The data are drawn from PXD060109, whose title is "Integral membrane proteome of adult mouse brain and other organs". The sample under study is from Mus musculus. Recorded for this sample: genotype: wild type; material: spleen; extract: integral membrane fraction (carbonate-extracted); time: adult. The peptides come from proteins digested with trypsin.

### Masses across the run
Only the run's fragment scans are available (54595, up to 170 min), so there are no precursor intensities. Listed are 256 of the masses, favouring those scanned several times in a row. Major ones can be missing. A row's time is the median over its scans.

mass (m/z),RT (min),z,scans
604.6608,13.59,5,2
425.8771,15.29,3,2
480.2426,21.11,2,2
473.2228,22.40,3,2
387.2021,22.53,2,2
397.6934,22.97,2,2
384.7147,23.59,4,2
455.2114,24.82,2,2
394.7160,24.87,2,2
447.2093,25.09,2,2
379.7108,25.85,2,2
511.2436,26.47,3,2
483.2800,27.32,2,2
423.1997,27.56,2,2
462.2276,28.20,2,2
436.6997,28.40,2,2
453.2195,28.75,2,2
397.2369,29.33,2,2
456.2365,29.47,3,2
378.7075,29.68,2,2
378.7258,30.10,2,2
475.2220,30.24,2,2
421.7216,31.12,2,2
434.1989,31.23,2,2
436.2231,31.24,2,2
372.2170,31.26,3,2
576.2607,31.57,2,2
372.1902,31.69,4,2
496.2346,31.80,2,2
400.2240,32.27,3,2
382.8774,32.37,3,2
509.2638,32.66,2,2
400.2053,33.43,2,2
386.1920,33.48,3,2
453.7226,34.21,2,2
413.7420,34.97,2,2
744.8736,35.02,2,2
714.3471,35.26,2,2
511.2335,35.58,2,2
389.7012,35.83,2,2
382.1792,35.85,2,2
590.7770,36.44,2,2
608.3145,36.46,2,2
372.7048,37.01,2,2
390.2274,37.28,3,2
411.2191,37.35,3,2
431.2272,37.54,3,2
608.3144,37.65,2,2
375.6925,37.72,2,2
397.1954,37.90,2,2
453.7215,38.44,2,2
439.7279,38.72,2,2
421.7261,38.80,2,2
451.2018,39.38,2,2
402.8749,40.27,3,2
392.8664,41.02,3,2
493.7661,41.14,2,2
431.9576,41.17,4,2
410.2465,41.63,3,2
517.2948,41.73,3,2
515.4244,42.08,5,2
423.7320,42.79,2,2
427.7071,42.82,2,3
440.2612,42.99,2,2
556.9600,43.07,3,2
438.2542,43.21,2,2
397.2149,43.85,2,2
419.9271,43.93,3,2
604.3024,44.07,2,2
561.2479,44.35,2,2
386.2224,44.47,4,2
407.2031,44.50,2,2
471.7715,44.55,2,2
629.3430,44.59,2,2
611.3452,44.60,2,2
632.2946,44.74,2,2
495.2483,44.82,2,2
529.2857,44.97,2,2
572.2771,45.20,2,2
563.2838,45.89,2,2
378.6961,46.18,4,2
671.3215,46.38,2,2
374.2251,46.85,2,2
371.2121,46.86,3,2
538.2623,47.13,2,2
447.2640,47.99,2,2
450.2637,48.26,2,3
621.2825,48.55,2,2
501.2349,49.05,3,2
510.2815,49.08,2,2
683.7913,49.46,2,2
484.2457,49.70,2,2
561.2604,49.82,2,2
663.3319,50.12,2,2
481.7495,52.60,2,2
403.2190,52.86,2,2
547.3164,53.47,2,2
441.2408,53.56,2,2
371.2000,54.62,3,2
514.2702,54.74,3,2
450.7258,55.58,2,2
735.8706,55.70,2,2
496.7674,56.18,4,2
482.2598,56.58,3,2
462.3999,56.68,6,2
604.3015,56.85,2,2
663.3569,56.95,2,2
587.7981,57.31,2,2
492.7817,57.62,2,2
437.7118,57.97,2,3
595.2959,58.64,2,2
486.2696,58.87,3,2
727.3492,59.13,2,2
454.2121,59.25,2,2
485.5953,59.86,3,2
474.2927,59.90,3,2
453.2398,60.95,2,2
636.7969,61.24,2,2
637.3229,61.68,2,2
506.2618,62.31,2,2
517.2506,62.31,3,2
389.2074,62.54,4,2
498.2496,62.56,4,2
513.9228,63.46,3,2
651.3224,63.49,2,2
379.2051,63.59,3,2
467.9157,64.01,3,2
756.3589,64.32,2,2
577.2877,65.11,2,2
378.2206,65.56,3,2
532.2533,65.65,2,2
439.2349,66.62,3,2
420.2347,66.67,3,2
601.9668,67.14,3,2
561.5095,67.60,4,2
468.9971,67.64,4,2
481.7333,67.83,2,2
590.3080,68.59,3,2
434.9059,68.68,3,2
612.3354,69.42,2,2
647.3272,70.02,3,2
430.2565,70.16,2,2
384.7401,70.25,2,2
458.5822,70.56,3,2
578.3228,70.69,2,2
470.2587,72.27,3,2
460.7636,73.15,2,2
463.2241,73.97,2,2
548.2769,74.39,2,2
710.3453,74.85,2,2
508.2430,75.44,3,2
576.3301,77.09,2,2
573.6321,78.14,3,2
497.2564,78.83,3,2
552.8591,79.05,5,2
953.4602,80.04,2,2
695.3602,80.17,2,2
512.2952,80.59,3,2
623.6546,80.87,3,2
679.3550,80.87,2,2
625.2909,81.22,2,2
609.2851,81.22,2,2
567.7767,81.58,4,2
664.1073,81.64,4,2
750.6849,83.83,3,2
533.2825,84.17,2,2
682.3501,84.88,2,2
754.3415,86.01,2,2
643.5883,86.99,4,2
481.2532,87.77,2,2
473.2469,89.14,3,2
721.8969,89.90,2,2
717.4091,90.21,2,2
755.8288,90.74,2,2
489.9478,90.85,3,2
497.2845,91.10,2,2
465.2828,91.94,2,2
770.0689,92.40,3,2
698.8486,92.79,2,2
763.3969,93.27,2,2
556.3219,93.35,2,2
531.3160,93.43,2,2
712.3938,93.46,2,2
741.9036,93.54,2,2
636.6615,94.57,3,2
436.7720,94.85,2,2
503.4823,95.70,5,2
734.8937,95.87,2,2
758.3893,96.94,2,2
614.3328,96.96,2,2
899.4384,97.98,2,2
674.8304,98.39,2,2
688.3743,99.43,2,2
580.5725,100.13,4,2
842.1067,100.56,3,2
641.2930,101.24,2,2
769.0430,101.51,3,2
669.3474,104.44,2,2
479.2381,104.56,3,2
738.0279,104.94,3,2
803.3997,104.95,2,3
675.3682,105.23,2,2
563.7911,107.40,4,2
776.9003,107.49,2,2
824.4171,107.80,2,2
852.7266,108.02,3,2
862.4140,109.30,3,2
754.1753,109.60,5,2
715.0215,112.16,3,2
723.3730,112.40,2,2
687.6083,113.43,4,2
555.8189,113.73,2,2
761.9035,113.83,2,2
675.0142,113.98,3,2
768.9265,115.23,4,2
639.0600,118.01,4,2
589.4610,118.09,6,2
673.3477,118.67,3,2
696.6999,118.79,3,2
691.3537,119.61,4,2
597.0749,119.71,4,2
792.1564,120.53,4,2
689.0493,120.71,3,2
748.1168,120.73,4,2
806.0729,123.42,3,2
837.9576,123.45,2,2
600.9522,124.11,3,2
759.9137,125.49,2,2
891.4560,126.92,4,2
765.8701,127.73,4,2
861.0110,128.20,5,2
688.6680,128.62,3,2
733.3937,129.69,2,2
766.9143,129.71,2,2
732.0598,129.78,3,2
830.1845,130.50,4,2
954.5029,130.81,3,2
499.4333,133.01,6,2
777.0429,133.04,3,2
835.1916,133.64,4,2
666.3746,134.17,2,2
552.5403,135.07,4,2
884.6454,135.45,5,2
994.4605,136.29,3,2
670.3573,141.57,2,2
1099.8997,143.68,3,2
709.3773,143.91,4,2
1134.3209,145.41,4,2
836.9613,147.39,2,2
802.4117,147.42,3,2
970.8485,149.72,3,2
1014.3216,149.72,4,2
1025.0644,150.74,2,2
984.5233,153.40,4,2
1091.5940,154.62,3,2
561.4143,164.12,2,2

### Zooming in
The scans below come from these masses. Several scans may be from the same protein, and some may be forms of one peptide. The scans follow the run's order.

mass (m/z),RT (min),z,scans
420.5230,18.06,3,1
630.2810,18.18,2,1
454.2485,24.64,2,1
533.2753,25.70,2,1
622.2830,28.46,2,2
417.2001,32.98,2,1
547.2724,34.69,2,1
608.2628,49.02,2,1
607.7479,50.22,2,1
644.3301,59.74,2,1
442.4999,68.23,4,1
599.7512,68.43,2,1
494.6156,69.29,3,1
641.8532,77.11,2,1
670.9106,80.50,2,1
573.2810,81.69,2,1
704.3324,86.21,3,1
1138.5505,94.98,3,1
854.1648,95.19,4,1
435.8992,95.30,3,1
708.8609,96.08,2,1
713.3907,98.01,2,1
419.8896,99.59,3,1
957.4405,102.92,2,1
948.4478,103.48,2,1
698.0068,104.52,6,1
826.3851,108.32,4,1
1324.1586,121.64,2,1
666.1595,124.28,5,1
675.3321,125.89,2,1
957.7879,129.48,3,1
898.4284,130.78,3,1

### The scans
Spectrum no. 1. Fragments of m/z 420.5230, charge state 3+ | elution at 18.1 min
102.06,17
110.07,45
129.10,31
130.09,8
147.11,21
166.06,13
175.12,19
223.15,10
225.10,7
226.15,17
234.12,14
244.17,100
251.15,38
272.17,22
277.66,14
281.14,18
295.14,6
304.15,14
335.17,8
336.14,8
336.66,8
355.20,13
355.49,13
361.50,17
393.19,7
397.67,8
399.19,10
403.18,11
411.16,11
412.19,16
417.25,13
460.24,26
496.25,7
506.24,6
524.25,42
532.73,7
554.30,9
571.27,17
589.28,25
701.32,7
Candidates, best first:
1. LHSGEM(ox)ESEPK 0.99
Explained peaks: 147.11 is y1 | 244.17 is y2 | 460.24 is y4 | 589.28 is y5 | 251.15 is b2 | 524.25 is b5 | 336.14 is b6(2+) | 129.10 is y1-H2O | 130.09 is y1-NH3 | 226.15 is y2-H2O | 355.20 is y3-H2O | 571.27 is y5-H2O | 506.24 is b5-H2O | 223.15 is a2 | 496.25 is a5 | 399.19 is precursor-CH4SO(3+) | 225.10 is internal-HS | 102.06 is E immonium | 110.07 is H immonium

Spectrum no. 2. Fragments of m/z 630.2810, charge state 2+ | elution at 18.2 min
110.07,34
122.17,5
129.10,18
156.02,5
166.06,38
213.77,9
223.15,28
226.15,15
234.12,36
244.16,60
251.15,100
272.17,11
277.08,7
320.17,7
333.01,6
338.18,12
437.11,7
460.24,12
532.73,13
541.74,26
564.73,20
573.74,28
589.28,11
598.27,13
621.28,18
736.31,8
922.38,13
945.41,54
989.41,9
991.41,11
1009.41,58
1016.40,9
The same neutral mass as scan 1, in a different charge state and at about the same time. Shared peaks include scan 1's b2, y2, y4 and y5.
Candidates, best first:
1. LHSGEM(ox)ESEPK 0.99
Explained peaks: 244.16 is y2 | 460.24 is y4 | 589.28 is y5 | 736.31 is y6 | 922.38 is y8 | 1009.41 is y9 | 573.74 is y10(2+) | 251.15 is b2 | 338.18 is b3 | 1016.40 is b9 | 129.10 is y1-H2O | 226.15 is y2-H2O | 945.41 is y9-CH4SO | 991.41 is y9-H2O | 541.74 is y10-CH4SO(2+) | 564.73 is y10-H2O(2+) | 320.17 is b3-H2O | 223.15 is a2 | 621.28 is precursor-H2O(2+) | 110.07 is H immonium

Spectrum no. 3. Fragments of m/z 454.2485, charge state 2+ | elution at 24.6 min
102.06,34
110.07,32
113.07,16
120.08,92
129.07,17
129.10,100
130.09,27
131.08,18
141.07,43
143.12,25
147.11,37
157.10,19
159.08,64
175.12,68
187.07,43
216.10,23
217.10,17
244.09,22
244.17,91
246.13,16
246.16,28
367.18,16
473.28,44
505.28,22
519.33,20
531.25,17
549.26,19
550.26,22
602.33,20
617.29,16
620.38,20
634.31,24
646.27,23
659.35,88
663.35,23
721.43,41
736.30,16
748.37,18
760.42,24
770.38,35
Candidates, best first:
1. GETTLMKK 0.99
Explained peaks: 147.11 is y1 | 519.33 is y4 | 620.38 is y5 | 721.43 is y6 | 187.07 is b2 | 129.10 is y1-H2O | 130.09 is y1-NH3 | 159.08 is a2 | 102.06 is E immonium

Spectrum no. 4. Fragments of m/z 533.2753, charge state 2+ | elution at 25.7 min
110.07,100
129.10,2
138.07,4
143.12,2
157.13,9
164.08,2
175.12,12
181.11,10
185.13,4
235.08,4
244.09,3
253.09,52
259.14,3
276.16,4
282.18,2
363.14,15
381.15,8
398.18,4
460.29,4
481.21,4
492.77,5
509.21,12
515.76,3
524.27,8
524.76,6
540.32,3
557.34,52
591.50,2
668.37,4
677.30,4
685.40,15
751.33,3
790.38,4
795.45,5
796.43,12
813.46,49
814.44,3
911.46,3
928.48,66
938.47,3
Candidates, best first:
1. HDQQPAITR 0.99
Explained peaks: 175.12 is y1 | 276.16 is y2 | 460.29 is y4 | 557.34 is y5 | 685.40 is y6 | 813.46 is y7 | 928.48 is y8 | 253.09 is b2 | 381.15 is b3 | 509.21 is b4 | 677.30 is b6 | 790.38 is b7 | 259.14 is y2-NH3 | 668.37 is y6-NH3 | 795.45 is y7-H2O | 796.43 is y7-NH3 | 911.46 is y8-NH3 | 235.08 is b2-H2O | 363.14 is b3-H2O | 481.21 is a4 | 524.27 is precursor-H2O(2+) | 524.76 is precursor-NH3(2+) | 157.13 is internal-AI-CO | 185.13 is internal-AI | 244.09 is internal-DQ | 282.18 is internal-PAI | 110.07 is H immonium

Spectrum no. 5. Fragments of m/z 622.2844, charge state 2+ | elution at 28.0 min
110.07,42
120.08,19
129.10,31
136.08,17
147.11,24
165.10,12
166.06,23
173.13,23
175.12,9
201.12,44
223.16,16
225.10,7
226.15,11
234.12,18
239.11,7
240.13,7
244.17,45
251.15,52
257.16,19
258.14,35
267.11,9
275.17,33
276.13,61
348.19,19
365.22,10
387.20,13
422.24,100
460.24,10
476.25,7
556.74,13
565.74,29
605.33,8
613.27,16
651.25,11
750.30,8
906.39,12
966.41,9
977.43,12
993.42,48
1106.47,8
Compared with scan 1, the neutral mass is about 15.99 Da lighter. Shared peaks include that scan's b2, y1, y2 and y4.
Candidates, best first:
1. LHSGEMESEPK 0.99
Explained peaks: 147.11 is y1 | 244.17 is y2 | 460.24 is y4 | 906.39 is y8 | 993.42 is y9 | 565.74 is y10(2+) | 251.15 is b2 | 129.10 is y1-H2O | 226.15 is y2-H2O | 556.74 is y10-H2O(2+) | 223.16 is a2 | 613.27 is precursor-H2O(2+) | 110.07 is H immonium

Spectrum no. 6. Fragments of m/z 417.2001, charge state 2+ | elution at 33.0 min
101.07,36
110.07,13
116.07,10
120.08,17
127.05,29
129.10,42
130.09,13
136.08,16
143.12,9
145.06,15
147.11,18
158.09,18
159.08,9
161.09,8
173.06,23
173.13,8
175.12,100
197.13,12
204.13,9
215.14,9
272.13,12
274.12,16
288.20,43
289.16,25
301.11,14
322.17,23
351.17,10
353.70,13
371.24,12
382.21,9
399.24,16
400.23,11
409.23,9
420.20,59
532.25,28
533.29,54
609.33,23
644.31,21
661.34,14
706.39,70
Candidates, best first:
1. GDQLMNR 0.99
Explained peaks: 175.12 is y1 | 289.16 is y2 | 420.20 is y3 | 533.29 is y4 | 661.34 is y5 | 173.06 is b2 | 301.11 is b3 | 158.09 is y1-NH3 | 272.13 is y2-NH3 | 644.31 is y5-NH3 | 145.06 is a2 | 101.07 is Q immonium

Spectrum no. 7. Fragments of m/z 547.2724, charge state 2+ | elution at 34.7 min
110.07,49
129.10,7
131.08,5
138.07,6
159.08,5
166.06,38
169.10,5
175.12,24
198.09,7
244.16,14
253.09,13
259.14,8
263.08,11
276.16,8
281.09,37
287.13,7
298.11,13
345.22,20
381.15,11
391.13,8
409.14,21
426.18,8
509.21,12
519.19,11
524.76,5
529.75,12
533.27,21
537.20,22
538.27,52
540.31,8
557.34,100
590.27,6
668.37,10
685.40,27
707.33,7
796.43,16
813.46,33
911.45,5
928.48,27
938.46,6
Compared with scan 4, the neutral mass is about 27.99 Da heavier. Shared peaks include scan 4's y1, y2, y5, y6, y7 and y8. Moved by the same mass: that scan's b2 to 281.09, b3 to 409.14, b4 to 537.20.
Candidates, best first:
1. (fo)-HDQQPAITR 0.90
Explained peaks: 175.12 is y1 | 276.16 is y2 | 557.34 is y5 | 685.40 is y6 | 813.46 is y7 | 928.48 is y8 | 166.06 is b1 | 281.09 is b2 | 409.14 is b3 | 537.20 is b4 | 259.14 is y2-NH3 | 540.31 is y5-NH3 | 668.37 is y6-NH3 | 796.43 is y7-NH3 | 911.45 is y8-NH3 | 263.08 is b2-H2O | 391.13 is b3-H2O | 519.19 is b4-H2O | 138.07 is a1 | 253.09 is a2 | 381.15 is a3 | 509.21 is a4 | 538.27 is precursor-H2O(2+) | 169.10 is internal-PA | 110.07 is H immonium

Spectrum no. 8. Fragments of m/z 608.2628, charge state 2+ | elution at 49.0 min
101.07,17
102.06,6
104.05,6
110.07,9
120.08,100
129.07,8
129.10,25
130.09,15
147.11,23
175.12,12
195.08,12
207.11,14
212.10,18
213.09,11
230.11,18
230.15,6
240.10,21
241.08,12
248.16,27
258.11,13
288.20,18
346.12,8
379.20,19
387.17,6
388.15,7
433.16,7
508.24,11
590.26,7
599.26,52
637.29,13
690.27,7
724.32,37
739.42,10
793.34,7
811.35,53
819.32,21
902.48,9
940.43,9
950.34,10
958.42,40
Candidates, best first:
1. QEFSSEEMTK 0.99
Explained peaks: 147.11 is y1 | 248.16 is y2 | 379.20 is y3 | 508.24 is y4 | 637.29 is y5 | 724.32 is y6 | 811.35 is y7 | 958.42 is y8 | 258.11 is b2 | 129.10 is y1-H2O | 130.09 is y1-NH3 | 230.15 is y2-H2O | 793.34 is y7-H2O | 240.10 is b2-H2O | 241.08 is b2-NH3 | 387.17 is b3-H2O | 388.15 is b3-NH3 | 690.27 is b6-H2O | 819.32 is b7-H2O | 101.07 is a1 | 230.11 is a2 | 599.26 is precursor-H2O(2+) | 346.12 is internal-SEE | 433.16 is internal-SSEE | 102.06 is E immonium | 104.05 is M immonium | 120.08 is F immonium

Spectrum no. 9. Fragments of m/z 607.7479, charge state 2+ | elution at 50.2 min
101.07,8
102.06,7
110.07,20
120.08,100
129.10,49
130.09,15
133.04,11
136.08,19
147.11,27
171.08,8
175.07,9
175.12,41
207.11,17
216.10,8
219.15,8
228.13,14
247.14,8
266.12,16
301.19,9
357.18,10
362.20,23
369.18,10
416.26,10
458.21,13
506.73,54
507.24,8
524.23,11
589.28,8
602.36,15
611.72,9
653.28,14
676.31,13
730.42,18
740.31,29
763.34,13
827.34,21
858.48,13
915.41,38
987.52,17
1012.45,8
Candidates, best first:
1. (pyro)-QEFSSEEM(ox)TK 0.99
Explained peaks: 147.11 is y1 | 524.23 is y4 | 653.28 is y5 | 740.31 is y6 | 827.34 is y7 | 129.10 is y1-H2O | 130.09 is y1-NH3 | 676.31 is y6-CH4SO | 763.34 is y7-CH4SO | 101.07 is Q immonium | 102.06 is E immonium | 120.08 is F immonium
Apparently also in the isolation window: LNEQQSVLQR [z=2] - 175.12 is y1 | 228.13 is b2 | 416.26 is y3 | 602.36 is y5 | 730.42 is y6 | 987.52 is y8

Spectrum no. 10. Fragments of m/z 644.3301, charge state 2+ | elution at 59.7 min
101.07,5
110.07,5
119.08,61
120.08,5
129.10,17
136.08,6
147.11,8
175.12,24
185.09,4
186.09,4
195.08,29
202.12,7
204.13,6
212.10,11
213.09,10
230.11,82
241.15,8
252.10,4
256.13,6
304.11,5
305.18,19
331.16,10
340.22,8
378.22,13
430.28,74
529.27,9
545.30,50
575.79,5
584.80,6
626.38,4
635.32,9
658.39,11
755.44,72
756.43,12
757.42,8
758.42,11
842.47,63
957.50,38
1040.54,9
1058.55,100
Candidates, best first:
1. TQTDSPLN(deam)GVVR 0.99
Explained peaks: 175.12 is y1 | 430.28 is y4 | 545.30 is y5 | 658.39 is y6 | 755.44 is y7 | 378.22 is y7(2+) | 842.47 is y8 | 957.50 is y9 | 1058.55 is y10 | 230.11 is b2 | 331.16 is b3 | 1040.54 is y10-H2O | 584.80 is y11-H2O(2+) | 212.10 is b2-H2O | 213.09 is b2-NH3 | 202.12 is a2 | 635.32 is precursor-H2O(2+) | 185.09 is internal-SP | 304.11 is internal-TDS | 101.07 is Q immonium

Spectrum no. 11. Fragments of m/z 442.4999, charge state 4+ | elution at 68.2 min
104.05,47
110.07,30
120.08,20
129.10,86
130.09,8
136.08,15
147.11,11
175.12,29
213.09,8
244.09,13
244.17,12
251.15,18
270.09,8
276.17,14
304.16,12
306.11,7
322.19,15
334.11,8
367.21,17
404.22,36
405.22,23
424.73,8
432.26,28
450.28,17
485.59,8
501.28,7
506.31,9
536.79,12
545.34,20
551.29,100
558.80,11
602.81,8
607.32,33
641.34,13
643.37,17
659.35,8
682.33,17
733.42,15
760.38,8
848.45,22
Candidates, best first:
1. AKLHIDQIDSTLKER 0.99
Explained peaks: 175.12 is y1 | 304.16 is y2 | 432.26 is y3 | 545.34 is y4 | 733.42 is y6 | 367.21 is y6(2+) | 848.45 is y7 | 424.73 is y7(2+) | 602.81 is y10(2+) | 659.35 is y11(2+) | 485.59 is y12(3+) | 450.28 is b4 | 536.79 is y9-NH3(2+) | 110.07 is H immonium

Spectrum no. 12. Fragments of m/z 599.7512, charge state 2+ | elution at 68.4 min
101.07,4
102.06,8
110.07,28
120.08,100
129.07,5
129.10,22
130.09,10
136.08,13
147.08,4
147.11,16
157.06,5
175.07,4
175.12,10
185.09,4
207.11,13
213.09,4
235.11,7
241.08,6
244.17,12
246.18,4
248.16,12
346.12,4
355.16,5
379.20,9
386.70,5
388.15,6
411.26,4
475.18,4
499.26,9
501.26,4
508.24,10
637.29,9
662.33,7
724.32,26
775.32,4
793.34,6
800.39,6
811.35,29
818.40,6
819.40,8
Against scan 9, the neutral mass is about 15.99 Da lighter. Recurring here: that scan's y1. Shifted by that mass: that scan's y4 to 508.24, y5 to 637.29, y6 to 724.32, y7 to 811.35.
Candidates, best first:
1. (pyro)-QEFSSEEMTK 0.99
Explained peaks: 147.11 is y1 | 248.16 is y2 | 379.20 is y3 | 508.24 is y4 | 637.29 is y5 | 724.32 is y6 | 811.35 is y7 | 241.08 is b2 | 388.15 is b3 | 475.18 is b4 | 129.10 is y1-H2O | 130.09 is y1-NH3 | 793.34 is y7-H2O | 213.09 is a2 | 147.08 is internal-SS-CO | 157.06 is internal-SS-H2O | 175.07 is internal-SS | 207.11 is internal-FS-CO | 235.11 is internal-FS | 346.12 is internal-SEE | 101.07 is Q immonium | 102.06 is E immonium | 120.08 is F immonium

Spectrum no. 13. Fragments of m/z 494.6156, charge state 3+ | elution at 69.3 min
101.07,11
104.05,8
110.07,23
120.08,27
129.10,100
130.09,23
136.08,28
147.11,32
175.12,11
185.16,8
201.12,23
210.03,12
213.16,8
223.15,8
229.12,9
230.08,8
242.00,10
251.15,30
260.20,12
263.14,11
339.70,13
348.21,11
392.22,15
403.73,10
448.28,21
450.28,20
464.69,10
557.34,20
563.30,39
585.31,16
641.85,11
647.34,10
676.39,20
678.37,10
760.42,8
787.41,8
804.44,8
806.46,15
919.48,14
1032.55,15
Against scan 11, this peptide measures about 285.15 Da lighter. Recurring here: that scan's b4. Moved by the same mass: scan 11's y3 to 147.11 (y1 here), y4 to 260.20 (y2 here), y6 to 448.28 (y4 here), y7 to 563.30 (y5 here).
Candidates, best first:
1. AKLHIDQIDSTLK 0.99
Explained peaks: 147.11 is y1 | 260.20 is y2 | 448.28 is y4 | 563.30 is y5 | 676.39 is y6 | 804.44 is y7 | 919.48 is y8 | 1032.55 is y9 | 585.31 is y10(2+) | 641.85 is y11(2+) | 450.28 is b4 | 339.70 is b6(2+) | 806.46 is b7 | 403.73 is b7(2+) | 129.10 is y1-H2O | 130.09 is y1-NH3 | 787.41 is y7-NH3 | 201.12 is internal-ID-CO | 223.15 is internal-LH-CO | 229.12 is internal-ID | 251.15 is internal-LH | 101.07 is Q immonium | 110.07 is H immonium

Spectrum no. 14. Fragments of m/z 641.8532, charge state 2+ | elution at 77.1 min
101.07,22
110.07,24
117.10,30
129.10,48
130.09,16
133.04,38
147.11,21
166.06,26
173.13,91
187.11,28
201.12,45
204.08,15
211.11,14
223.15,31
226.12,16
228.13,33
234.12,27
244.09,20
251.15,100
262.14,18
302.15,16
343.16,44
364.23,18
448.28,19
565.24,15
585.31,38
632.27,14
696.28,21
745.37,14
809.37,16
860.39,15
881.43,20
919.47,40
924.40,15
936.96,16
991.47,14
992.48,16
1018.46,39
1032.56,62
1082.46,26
Against scan 13, the neutral mass is about 199.13 Da lighter. Recurring here: scan 13's y1, y4, y8, y9 and y10(2+). Moved by the same mass: that scan's b4 to 251.15 (b2 here).
Candidates, best first:
1. LHIDQIDSTLK 0.99
Explained peaks: 147.11 is y1 | 448.28 is y4 | 919.47 is y8 | 1032.56 is y9 | 585.31 is y10(2+) | 251.15 is b2 | 364.23 is b3 | 129.10 is y1-H2O | 130.09 is y1-NH3 | 223.15 is a2 | 101.07 is Q immonium | 110.07 is H immonium
Apparently also in the isolation window: SLGTDLMNEM(ox)R [z=2] - 201.12 is b2 | 565.24 is y4 | 696.28 is y5 | 809.37 is y6 | 924.40 is y7 | 1082.46 is y9

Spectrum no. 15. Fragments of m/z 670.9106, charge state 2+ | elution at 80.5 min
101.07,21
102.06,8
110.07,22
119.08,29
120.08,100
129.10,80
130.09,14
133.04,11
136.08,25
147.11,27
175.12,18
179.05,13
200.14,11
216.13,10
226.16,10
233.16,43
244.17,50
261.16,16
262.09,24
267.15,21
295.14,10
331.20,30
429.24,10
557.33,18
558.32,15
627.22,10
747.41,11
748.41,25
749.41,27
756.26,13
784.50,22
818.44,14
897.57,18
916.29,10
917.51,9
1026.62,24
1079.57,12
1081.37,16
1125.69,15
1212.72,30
Candidates, best first:
1. KSVELIIQVSPK 0.99
Explained peaks: 147.11 is y1 | 244.17 is y2 | 331.20 is y3 | 558.32 is y5 | 784.50 is y7 | 897.57 is y8 | 1026.62 is y9 | 1125.69 is y10 | 1212.72 is y11 | 216.13 is b2 | 557.33 is b5 | 129.10 is y1-H2O | 130.09 is y1-NH3 | 226.16 is y2-H2O | 429.24 is internal-SVEL | 101.07 is Q immonium | 102.06 is E immonium

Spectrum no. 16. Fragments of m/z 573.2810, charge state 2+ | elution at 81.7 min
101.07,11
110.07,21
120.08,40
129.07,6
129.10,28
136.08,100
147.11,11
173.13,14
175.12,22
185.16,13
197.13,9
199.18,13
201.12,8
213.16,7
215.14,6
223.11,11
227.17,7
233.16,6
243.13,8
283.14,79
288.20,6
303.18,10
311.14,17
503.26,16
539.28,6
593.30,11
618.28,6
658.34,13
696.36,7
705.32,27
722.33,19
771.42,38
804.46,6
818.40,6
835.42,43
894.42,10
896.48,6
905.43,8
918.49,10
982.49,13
Candidates, best first:
1. YFLEEM(ox)GIK 0.99
Explained peaks: 147.11 is y1 | 593.30 is y5 | 722.33 is y6 | 835.42 is y7 | 982.49 is y8 | 311.14 is b2 | 129.10 is y1-H2O | 658.34 is y6-CH4SO | 705.32 is y6-NH3 | 771.42 is y7-CH4SO | 818.40 is y7-NH3 | 918.49 is y8-CH4SO | 283.14 is a2 | 215.14 is internal-LE-CO | 243.13 is internal-LE | 120.08 is F immonium | 136.08 is Y immonium

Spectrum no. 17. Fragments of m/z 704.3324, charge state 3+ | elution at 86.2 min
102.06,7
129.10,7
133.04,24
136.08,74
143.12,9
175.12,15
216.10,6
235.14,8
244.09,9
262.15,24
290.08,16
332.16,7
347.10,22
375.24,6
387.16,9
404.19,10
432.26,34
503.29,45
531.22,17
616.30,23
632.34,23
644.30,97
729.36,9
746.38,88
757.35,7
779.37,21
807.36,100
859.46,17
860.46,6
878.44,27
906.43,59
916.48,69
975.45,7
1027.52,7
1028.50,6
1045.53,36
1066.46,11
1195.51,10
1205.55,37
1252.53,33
Candidates, best first:
1. RDDSGIYVC(cam)EGINEAGISR 0.99
Explained peaks: 175.12 is y1 | 262.15 is y2 | 375.24 is y3 | 432.26 is y4 | 503.29 is y5 | 632.34 is y6 | 746.38 is y7 | 859.46 is y8 | 916.48 is y9 | 1045.53 is y10 | 1205.55 is y11 | 387.16 is b3 | 531.22 is b5 | 644.30 is b6 | 807.36 is b7 | 404.19 is b7(2+) | 906.43 is b8 | 1066.46 is b9 | 1195.51 is b10 | 1252.53 is b11 | 729.36 is y7-NH3 | 1027.52 is y10-H2O | 1028.50 is y10-NH3 | 616.30 is a6 | 779.37 is a7 | 878.44 is a8 | 216.10 is internal-NE-CO | 244.09 is internal-NE | 290.08 is internal-C(cam)E | 347.10 is internal-C(cam)EG | 102.06 is E immonium | 133.04 is C(cam) immonium | 136.08 is Y immonium

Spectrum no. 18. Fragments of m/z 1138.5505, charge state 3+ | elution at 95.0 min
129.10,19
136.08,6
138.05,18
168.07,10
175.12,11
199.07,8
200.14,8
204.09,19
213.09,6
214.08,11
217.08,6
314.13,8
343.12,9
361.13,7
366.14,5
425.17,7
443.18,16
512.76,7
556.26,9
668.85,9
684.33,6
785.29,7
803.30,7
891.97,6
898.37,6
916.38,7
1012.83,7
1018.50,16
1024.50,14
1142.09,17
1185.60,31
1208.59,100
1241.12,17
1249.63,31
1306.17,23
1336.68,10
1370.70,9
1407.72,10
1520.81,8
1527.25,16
Candidates, best first:
1. GSSEPDTEIQSGGGTEVYVLAKPSPPEVSGPADR 0.90
Explained peaks: 175.12 is y1 | 1024.50 is y10 | 512.76 is y10(2+) | 1208.59 is y12 | 1336.68 is y13 | 668.85 is y13(2+) | 1407.72 is y14 | 1520.81 is y15 | 891.97 is y17(2+) | 1142.09 is y23(2+) | 1185.60 is y24(2+) | 1249.63 is y25(2+) | 1306.17 is y26(2+) | 1370.70 is y27(2+) | 361.13 is b4 | 803.30 is b8 | 916.38 is b9 | 684.33 is y7-NH3 | 1241.12 is y25-NH3(2+) | 214.08 is b3-H2O | 343.12 is b4-H2O | 785.29 is b8-H2O | 898.37 is b9-H2O | 199.07 is internal-SE-H2O | 200.14 is internal-AK | 213.09 is internal-PD | 217.08 is internal-SE | 314.13 is internal-SEP | 443.18 is internal-EPDT | 556.26 is internal-PDTEI | 136.08 is Y immonium

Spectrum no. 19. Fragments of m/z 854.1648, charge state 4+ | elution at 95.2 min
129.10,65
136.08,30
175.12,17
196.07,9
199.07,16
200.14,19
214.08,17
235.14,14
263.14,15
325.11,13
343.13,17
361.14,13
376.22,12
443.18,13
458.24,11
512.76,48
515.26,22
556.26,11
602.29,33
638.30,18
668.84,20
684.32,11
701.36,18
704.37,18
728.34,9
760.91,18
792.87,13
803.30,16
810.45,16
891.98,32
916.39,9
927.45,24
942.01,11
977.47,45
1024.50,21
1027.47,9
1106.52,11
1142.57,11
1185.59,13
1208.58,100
The same neutral mass as scan 18, in a different charge state and at about the same time. Shared peaks include that scan's b9, y1, y10, y10(2+), y12, y13(2+), y17(2+) and y24(2+).
Candidates, best first:
1. GSSEPDTEIQSGGGTEVYVLAKPSPPEVSGPADR 0.99
Explained peaks: 175.12 is y1 | 458.24 is y4 | 515.26 is y5 | 602.29 is y6 | 701.36 is y7 | 927.45 is y9 | 1024.50 is y10 | 512.76 is y10(2+) | 1208.58 is y12 | 668.84 is y13(2+) | 704.37 is y14(2+) | 760.91 is y15(2+) | 810.45 is y16(2+) | 891.98 is y17(2+) | 1185.59 is y24(2+) | 361.14 is b4 | 803.30 is b8 | 916.39 is b9 | 214.08 is b3-H2O | 343.13 is b4-H2O | 200.14 is internal-AK | 235.14 is internal-VY-CO | 263.14 is internal-VY | 376.22 is internal-YVL | 443.18 is internal-EPDT | 556.26 is internal-PDTEI | 684.32 is internal-PDTEIQ | 136.08 is Y immonium

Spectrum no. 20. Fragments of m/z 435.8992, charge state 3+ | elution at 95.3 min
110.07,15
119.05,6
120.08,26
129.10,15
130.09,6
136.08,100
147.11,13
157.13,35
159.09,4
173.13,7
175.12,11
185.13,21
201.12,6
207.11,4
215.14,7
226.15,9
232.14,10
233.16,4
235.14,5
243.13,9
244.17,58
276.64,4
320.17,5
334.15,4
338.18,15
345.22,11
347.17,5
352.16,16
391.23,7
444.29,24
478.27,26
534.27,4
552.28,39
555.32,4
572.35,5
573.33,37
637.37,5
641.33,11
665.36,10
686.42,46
Candidates, best first:
1. SIHVDIYSFPK 0.99
Explained peaks: 147.11 is y1 | 244.17 is y2 | 391.23 is y3 | 478.27 is y4 | 641.33 is y5 | 201.12 is b2 | 338.18 is b3 | 552.28 is b5 | 276.64 is b5(2+) | 665.36 is b6 | 129.10 is y1-H2O | 130.09 is y1-NH3 | 226.15 is y2-H2O | 320.17 is b3-H2O | 534.27 is b5-H2O | 173.13 is a2 | 637.37 is a6 | 352.16 is internal-HVD | 110.07 is H immonium | 120.08 is F immonium | 136.08 is Y immonium

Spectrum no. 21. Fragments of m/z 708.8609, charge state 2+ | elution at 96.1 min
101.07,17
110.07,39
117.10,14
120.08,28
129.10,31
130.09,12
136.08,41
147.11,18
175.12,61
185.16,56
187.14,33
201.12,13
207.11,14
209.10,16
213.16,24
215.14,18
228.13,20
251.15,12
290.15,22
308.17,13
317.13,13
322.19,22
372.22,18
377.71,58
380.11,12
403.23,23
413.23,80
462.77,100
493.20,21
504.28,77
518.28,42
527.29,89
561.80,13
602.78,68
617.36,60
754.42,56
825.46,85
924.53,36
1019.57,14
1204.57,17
Candidates, best first:
1. VIC(triox)EVAHITLDR 0.90
Explained peaks: 175.12 is y1 | 290.15 is y2 | 403.23 is y3 | 504.28 is y4 | 617.36 is y5 | 754.42 is y6 | 377.71 is y6(2+) | 825.46 is y7 | 413.23 is y7(2+) | 924.53 is y8 | 462.77 is y8(2+) | 527.29 is y9(2+) | 1204.57 is y10 | 602.78 is y10(2+) | 213.16 is b2 | 493.20 is b4 | 518.28 is y9-H2O(2+) | 185.16 is a2 | 187.14 is internal-IT-CO | 209.10 is internal-AH | 215.14 is internal-IT | 251.15 is internal-HI | 308.17 is internal-VAH | 322.19 is internal-AHI | 380.11 is internal-C(triox)EV | 110.07 is H immonium

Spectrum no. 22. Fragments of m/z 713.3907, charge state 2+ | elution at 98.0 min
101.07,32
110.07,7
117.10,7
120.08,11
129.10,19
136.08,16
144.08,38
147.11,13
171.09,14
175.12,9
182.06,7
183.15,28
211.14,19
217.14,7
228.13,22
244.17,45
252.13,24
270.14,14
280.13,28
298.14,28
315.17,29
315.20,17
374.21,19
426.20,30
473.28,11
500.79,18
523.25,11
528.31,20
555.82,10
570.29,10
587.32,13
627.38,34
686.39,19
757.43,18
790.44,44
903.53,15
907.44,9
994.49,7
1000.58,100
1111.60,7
Candidates, best first:
1. (pyro)-QSVQPLYVNVAPK 0.99
Explained peaks: 147.11 is y1 | 244.17 is y2 | 315.20 is y3 | 528.31 is y5 | 627.38 is y6 | 790.44 is y7 | 903.53 is y8 | 1000.58 is y9 | 500.79 is y9(2+) | 298.14 is b3 | 426.20 is b4 | 523.25 is b5 | 129.10 is y1-H2O | 280.13 is b3-H2O | 270.14 is a3 | 183.15 is internal-PL-CO | 211.14 is internal-PL | 228.13 is internal-VQ | 315.17 is internal-SVQ | 374.21 is internal-PLY | 473.28 is internal-PLYV | 587.32 is internal-PLYVN | 686.39 is internal-PLYVNV | 101.07 is Q immonium | 136.08 is Y immonium

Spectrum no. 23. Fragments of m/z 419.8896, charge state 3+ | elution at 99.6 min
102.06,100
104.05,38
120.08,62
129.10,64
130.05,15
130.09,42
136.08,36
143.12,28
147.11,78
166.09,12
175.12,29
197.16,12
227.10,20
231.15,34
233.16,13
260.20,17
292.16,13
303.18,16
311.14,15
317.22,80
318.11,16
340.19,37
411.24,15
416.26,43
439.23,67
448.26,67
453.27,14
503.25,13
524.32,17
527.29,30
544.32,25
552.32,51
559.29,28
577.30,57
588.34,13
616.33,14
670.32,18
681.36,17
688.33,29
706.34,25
Candidates, best first:
1. KYFLEEMGIK 0.99
Explained peaks: 147.11 is y1 | 260.20 is y2 | 317.22 is y3 | 448.26 is y4 | 577.30 is y5 | 706.34 is y6 | 292.16 is b2 | 439.23 is b3 | 552.32 is b4 | 681.36 is b5 | 129.10 is y1-H2O | 130.09 is y1-NH3 | 559.29 is y5-H2O | 688.33 is y6-H2O | 411.24 is a3 | 524.32 is a4 | 311.14 is internal-YF | 318.11 is internal-EMG | 102.06 is E immonium | 104.05 is M immonium | 120.08 is F immonium | 136.08 is Y immonium
Apparently also in the isolation window: LPEIYVQLQR [z=3] - 175.12 is y1 | 303.18 is y2 | 340.19 is b3 | 416.26 is y3 | 453.27 is b4 | 544.32 is y4 | 616.33 is b5

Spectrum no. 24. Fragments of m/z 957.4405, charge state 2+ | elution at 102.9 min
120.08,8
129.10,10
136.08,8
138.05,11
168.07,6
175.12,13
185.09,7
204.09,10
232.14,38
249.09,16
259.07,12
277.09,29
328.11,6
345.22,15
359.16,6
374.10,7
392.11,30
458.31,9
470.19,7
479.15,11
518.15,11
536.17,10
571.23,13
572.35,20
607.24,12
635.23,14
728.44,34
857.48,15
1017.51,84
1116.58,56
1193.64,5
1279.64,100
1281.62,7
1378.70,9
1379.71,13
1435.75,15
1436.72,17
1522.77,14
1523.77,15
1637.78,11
Candidates, best first:
1. M(ox)EDSGVYVC(cam)EGVNLIGR 0.99
Explained peaks: 175.12 is y1 | 232.14 is y2 | 345.22 is y3 | 458.31 is y4 | 572.35 is y5 | 728.44 is y7 | 857.48 is y8 | 1017.51 is y9 | 1116.58 is y10 | 1279.64 is y11 | 1378.70 is y12 | 1435.75 is y13 | 1522.77 is y14 | 1637.78 is y15 | 277.09 is b2 | 392.11 is b3 | 479.15 is b4 | 536.17 is b5 | 635.23 is b6 | 259.07 is b2-H2O | 328.11 is b3-CH4SO | 374.10 is b3-H2O | 518.15 is b5-H2O | 571.23 is b6-CH4SO | 249.09 is a2 | 607.24 is a6 | 359.16 is internal-DSGV | 136.08 is Y immonium | 1379.71 is y12+i | 1523.77 is y14+i

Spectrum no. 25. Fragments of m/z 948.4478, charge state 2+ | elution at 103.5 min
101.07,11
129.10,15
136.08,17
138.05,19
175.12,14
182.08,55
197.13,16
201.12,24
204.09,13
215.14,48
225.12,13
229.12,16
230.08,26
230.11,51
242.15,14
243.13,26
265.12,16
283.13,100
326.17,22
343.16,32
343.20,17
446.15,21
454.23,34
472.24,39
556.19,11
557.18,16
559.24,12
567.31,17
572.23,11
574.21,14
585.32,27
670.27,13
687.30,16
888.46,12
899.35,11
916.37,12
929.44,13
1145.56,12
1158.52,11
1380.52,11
Candidates, best first:
1. EITQIQDTNDINDITY 0.90
Explained peaks: 182.08 is y1 | 283.13 is y2 | 243.13 is b2 | 472.24 is b4 | 585.32 is b5 | 1158.52 is b10 | 265.12 is y2-H2O | 225.12 is b2-H2O | 326.17 is b3-H2O | 454.23 is b4-H2O | 567.31 is b5-H2O | 215.14 is a2 | 201.12 is internal-DI-CO | 229.12 is internal-DI | 230.08 is internal-ND | 230.11 is internal-TQ | 242.15 is internal-QI | 343.16 is internal-NDI | 343.20 is internal-ITQ | 446.15 is internal-DTND | 101.07 is Q immonium | 136.08 is Y immonium

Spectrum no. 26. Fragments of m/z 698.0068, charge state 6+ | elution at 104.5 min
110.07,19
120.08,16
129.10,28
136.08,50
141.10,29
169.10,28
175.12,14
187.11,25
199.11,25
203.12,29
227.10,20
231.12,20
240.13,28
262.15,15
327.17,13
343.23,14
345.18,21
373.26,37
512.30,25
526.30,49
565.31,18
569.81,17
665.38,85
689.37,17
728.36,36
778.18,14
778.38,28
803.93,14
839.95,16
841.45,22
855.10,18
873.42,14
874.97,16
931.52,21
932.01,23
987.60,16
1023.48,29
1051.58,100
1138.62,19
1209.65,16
Candidates, best first:
1. APEPNNHTEYASIETGKVPRPEDTLTYADLDM(ox)VHLSR 0.60
Explained peaks: 175.12 is y1 | 262.15 is y2 | 512.30 is y4 | 873.42 is y7 | 169.10 is b2 | 141.10 is a2 | 110.07 is H immonium | 136.08 is Y immonium

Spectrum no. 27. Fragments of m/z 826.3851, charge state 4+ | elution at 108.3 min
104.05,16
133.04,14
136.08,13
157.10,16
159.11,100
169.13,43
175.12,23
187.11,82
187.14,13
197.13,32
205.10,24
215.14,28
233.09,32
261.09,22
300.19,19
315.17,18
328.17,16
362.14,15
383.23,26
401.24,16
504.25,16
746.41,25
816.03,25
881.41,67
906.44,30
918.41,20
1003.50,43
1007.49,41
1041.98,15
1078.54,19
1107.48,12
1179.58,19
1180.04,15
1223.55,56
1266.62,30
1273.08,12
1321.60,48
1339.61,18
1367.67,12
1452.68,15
Candidates, best first:
1. SVLTMEPVSFENEHSYLC(cam)TATC(cam)GSGKLER 0.99
Explained peaks: 175.12 is y1 | 746.41 is y7 | 906.44 is y8 | 1007.49 is y9 | 504.25 is y9(2+) | 1078.54 is y10 | 1179.58 is y11 | 1339.61 is y12 | 1452.68 is y13 | 1041.98 is y18(2+) | 1180.04 is y20(2+) | 1223.55 is y21(2+) | 816.03 is y21(3+) | 1273.08 is y22(2+) | 1321.60 is y23(2+) | 881.41 is y23(3+) | 187.11 is b2 | 300.19 is b3 | 401.24 is b4 | 383.23 is b4-H2O | 159.11 is a2 | 169.13 is internal-PV-CO | 187.14 is internal-LT-CO | 197.13 is internal-PV | 205.10 is internal-TM-CO | 215.14 is internal-LT | 233.09 is internal-TM | 261.09 is internal-ME | 362.14 is internal-TME | 104.05 is M immonium | 133.04 is C(cam) immonium | 136.08 is Y immonium

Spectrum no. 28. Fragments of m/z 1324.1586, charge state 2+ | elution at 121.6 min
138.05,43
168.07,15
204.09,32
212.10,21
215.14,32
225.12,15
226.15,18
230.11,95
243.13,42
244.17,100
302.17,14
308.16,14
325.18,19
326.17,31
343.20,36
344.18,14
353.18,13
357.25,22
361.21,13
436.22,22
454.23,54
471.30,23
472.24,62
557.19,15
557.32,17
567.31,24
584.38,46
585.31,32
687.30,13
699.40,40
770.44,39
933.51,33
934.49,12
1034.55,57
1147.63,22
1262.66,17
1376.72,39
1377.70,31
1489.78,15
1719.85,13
Relative to scan 25, the neutral mass is about 751.42 Da heavier. Recurring here: that scan's b2, b4 and b5. Shifted by that mass: scan 25's y1 to 933.51 (y8 here), y2 to 1034.55 (y9 here).
Candidates, best first:
1. EITQIQDTNDINDITYADLNLPK 0.99
Explained peaks: 244.17 is y2 | 357.25 is y3 | 471.30 is y4 | 584.38 is y5 | 699.40 is y6 | 770.44 is y7 | 933.51 is y8 | 1034.55 is y9 | 1147.63 is y10 | 1262.66 is y11 | 1376.72 is y12 | 1489.78 is y13 | 243.13 is b2 | 344.18 is b3 | 472.24 is b4 | 585.31 is b5 | 226.15 is y2-H2O | 225.12 is b2-H2O | 326.17 is b3-H2O | 454.23 is b4-H2O | 567.31 is b5-H2O | 215.14 is a2 | 212.10 is internal-TQ-H2O | 230.11 is internal-TQ | 325.18 is internal-NLP | 343.20 is internal-ITQ

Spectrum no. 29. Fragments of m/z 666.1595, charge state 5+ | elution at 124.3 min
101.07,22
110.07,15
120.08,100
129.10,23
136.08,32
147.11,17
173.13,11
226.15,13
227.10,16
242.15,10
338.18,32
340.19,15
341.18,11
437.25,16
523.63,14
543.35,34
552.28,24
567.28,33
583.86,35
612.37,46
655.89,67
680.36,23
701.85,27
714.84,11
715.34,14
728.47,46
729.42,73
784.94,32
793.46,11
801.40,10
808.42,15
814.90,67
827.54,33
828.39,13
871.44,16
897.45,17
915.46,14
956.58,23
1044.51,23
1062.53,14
Relative to scan 20, this peptide measures about 2021.09 Da heavier. Recurring here: scan 20's b3, b5 and y1.
Candidates, best first:
1. SIHVDIYSFPKDPEIQFSGPLEVGKPVTVK 0.98
Explained peaks: 147.11 is y1 | 543.35 is y5 | 728.47 is y7 | 827.54 is y8 | 956.58 is y9 | 583.86 is y11(2+) | 612.37 is y12(2+) | 655.89 is y13(2+) | 729.42 is y14(2+) | 793.46 is y15(2+) | 338.18 is b3 | 437.25 is b4 | 552.28 is b5 | 915.46 is b8 | 1062.53 is b9 | 701.85 is b12(2+) | 814.90 is b14(2+) | 871.44 is b15(2+) | 129.10 is y1-H2O | 784.94 is y15-NH3(2+) | 897.45 is b8-H2O | 1044.51 is b9-H2O | 173.13 is a2 | 226.15 is internal-PK | 227.10 is internal-PE | 242.15 is internal-IQ | 340.19 is internal-PEI | 341.18 is internal-PKD | 567.28 is internal-PKDPE | 680.36 is internal-PKDPEI | 101.07 is Q immonium | 110.07 is H immonium | 120.08 is F immonium | 136.08 is Y immonium

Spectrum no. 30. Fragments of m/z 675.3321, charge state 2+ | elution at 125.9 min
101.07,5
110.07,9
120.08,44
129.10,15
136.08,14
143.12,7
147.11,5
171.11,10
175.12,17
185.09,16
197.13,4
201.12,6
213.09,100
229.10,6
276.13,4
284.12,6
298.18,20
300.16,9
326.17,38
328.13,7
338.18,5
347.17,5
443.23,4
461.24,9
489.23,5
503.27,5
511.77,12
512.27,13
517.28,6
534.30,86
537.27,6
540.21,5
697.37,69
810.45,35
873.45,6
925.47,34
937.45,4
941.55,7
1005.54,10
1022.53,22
Candidates, best first:
1. C(pyrocam)LAPDIYPVYR 0.70
Explained peaks: 175.12 is y1 | 338.18 is y2 | 534.30 is y4 | 697.37 is y5 | 810.45 is y6 | 925.47 is y7 | 1022.53 is y8 | 511.77 is y8(2+) | 328.13 is b3 | 540.21 is b5 | 517.28 is y4-NH3 | 229.10 is a2 | 185.09 is internal-PD-CO | 197.13 is internal-PV | 213.09 is internal-PD | 284.12 is internal-APD | 326.17 is internal-PDI | 489.23 is internal-PDIY | 136.08 is Y immonium | 512.27 is y8(2+)+i

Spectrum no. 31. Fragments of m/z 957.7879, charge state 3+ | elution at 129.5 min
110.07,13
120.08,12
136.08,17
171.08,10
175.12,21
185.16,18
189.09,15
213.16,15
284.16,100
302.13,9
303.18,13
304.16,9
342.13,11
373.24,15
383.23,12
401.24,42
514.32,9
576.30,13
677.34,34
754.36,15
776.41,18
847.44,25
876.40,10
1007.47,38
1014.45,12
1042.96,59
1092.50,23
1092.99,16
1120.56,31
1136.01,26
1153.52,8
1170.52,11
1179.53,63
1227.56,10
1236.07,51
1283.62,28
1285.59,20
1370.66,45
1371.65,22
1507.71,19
Candidates, best first:
1. STLVLSSVGFEDEHSYLC(cam)AVTC(cam)LQR 0.90
Explained peaks: 175.12 is y1 | 303.18 is y2 | 576.30 is y4 | 677.34 is y5 | 776.41 is y6 | 847.44 is y7 | 1007.47 is y8 | 1120.56 is y9 | 1283.62 is y10 | 1370.66 is y11 | 1507.71 is y12 | 754.36 is y12(2+) | 1014.45 is y16(2+) | 1042.96 is y17(2+) | 1092.50 is y18(2+) | 1136.01 is y19(2+) | 1179.53 is y20(2+) | 1236.07 is y21(2+) | 1285.59 is y22(2+) | 189.09 is b2 | 401.24 is b4 | 514.32 is b5 | 876.40 is b16(2+) | 1170.52 is y20-H2O(2+) | 1227.56 is y21-NH3(2+) | 171.08 is b2-H2O | 284.16 is b3-H2O | 383.23 is b4-H2O | 373.24 is a4 | 185.16 is internal-LV-CO | 213.16 is internal-LV | 110.07 is H immonium | 120.08 is F immonium | 136.08 is Y immonium

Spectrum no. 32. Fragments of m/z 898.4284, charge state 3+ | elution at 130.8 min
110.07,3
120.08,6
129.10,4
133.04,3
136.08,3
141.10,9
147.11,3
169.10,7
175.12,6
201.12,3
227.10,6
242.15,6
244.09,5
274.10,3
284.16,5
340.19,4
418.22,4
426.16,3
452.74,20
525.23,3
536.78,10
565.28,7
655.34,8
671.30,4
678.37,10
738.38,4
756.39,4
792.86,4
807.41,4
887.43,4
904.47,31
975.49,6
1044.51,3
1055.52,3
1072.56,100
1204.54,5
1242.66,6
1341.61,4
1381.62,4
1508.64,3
Candidates, best first:
1. LQEGGAVTMTC(cam)SSEGLPAPEIFWGR 0.99
Explained peaks: 175.12 is y1 | 418.22 is y3 | 565.28 is y4 | 678.37 is y5 | 807.41 is y6 | 904.47 is y7 | 452.74 is y7(2+) | 975.49 is y8 | 1072.56 is y9 | 536.78 is y9(2+) | 1242.66 is y11 | 242.15 is b2 | 655.34 is b7 | 756.39 is b8 | 887.43 is b9 | 1508.64 is b15 | 1055.52 is y9-NH3 | 738.38 is b8-H2O | 141.10 is internal-PA-CO | 169.10 is internal-PA | 201.12 is internal-VT | 227.10 is internal-PE | 244.09 is internal-EGG | 274.10 is internal-SEG | 340.19 is internal-PEI | 120.08 is F immonium | 133.04 is C(cam) immonium

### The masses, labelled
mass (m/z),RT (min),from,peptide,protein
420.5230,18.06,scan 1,LHSGEM(ox)ESEPK,Vcam1
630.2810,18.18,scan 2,LHSGEM(ox)ESEPK,Vcam1
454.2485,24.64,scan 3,GETTLMKK,Vcam1
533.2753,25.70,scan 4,HDQQPAITR,Sirpa
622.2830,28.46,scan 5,LHSGEMESEPK,Vcam1
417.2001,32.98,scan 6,GDQLMNR,Vcam1
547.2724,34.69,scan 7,(fo)-HDQQPAITR,Sirpa
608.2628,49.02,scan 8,QEFSSEEMTK,Vcam1
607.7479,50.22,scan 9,(pyro)-QEFSSEEM(ox)TK,Vcam1
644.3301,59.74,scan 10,TQTDSPLN(deam)GVVR,Vcam1
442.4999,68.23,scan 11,AKLHIDQIDSTLKER,Vcam1
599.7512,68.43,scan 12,(pyro)-QEFSSEEMTK,Vcam1
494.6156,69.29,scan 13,AKLHIDQIDSTLK,Vcam1
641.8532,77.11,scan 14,LHIDQIDSTLK,Vcam1
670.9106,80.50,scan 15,KSVELIIQVSPK,Vcam1
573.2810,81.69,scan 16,YFLEEM(ox)GIK,Vcam1
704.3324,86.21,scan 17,RDDSGIYVC(cam)EGINEAGISR,Vcam1
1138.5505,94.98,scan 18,GSSEPDTEIQSGGGTEVYVLAKPSPPEVSGPADR,Sirpa
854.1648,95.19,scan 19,GSSEPDTEIQSGGGTEVYVLAKPSPPEVSGPADR,Sirpa
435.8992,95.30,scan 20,SIHVDIYSFPK,Vcam1
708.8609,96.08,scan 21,VIC(triox)EVAHITLDR,Sirpa
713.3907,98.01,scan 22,(pyro)-QSVQPLYVNVAPK,Vcam1
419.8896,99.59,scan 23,KYFLEEMGIK,Vcam1
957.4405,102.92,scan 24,M(ox)EDSGVYVC(cam)EGVNLIGR,Vcam1
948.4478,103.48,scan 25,EITQIQDTNDINDITY,a variant or close relative of Sirpa
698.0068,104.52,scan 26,APEPNNHTEYASIETGKVPRPEDTLTYADLDM(ox)VHLSR (uncertain),"Sirpa, if the peptide is right"
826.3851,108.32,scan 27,SVLTMEPVSFENEHSYLC(cam)TATC(cam)GSGKLER,Vcam1
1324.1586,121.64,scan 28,EITQIQDTNDINDITYADLNLPK,a variant or close relative of Sirpa
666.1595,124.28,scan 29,SIHVDIYSFPKDPEIQFSGPLEVGKPVTVK,Vcam1
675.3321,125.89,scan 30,C(pyrocam)LAPDIYPVYR (uncertain),"Vcam1, if the peptide is right"
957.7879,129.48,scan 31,STLVLSSVGFEDEHSYLC(cam)AVTC(cam)LQR,Vcam1
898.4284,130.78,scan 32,LQEGGAVTMTC(cam)SSEGLPAPEIFWGR,Vcam1

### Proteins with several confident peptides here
- Scans 1, 2, 3, 5, 6, 8, 9, 10, 11, 12, 13, 14, 15, 16, 17, 20, 22, 23, 24, 27, 29, 31 and 32: 19 peptides of Vascular cell adhesion protein 1 (Vcam1, P29533). These scans cover residues 78-136, 155-171, 197-211, 236-260, 283-299, 349-360, 366-390, 443-459, 487-497, 500-512 and 571-601 of its 739 residues. Scan 30 may belong here too.
- Scans 4, 7, 18, 19, 21, 25 and 28: 5 peptides of Tyrosine-protein phosphatase non-receptor type substrate 1 (Sirpa, P97797) or of its close relatives. Scan 26 may belong here too.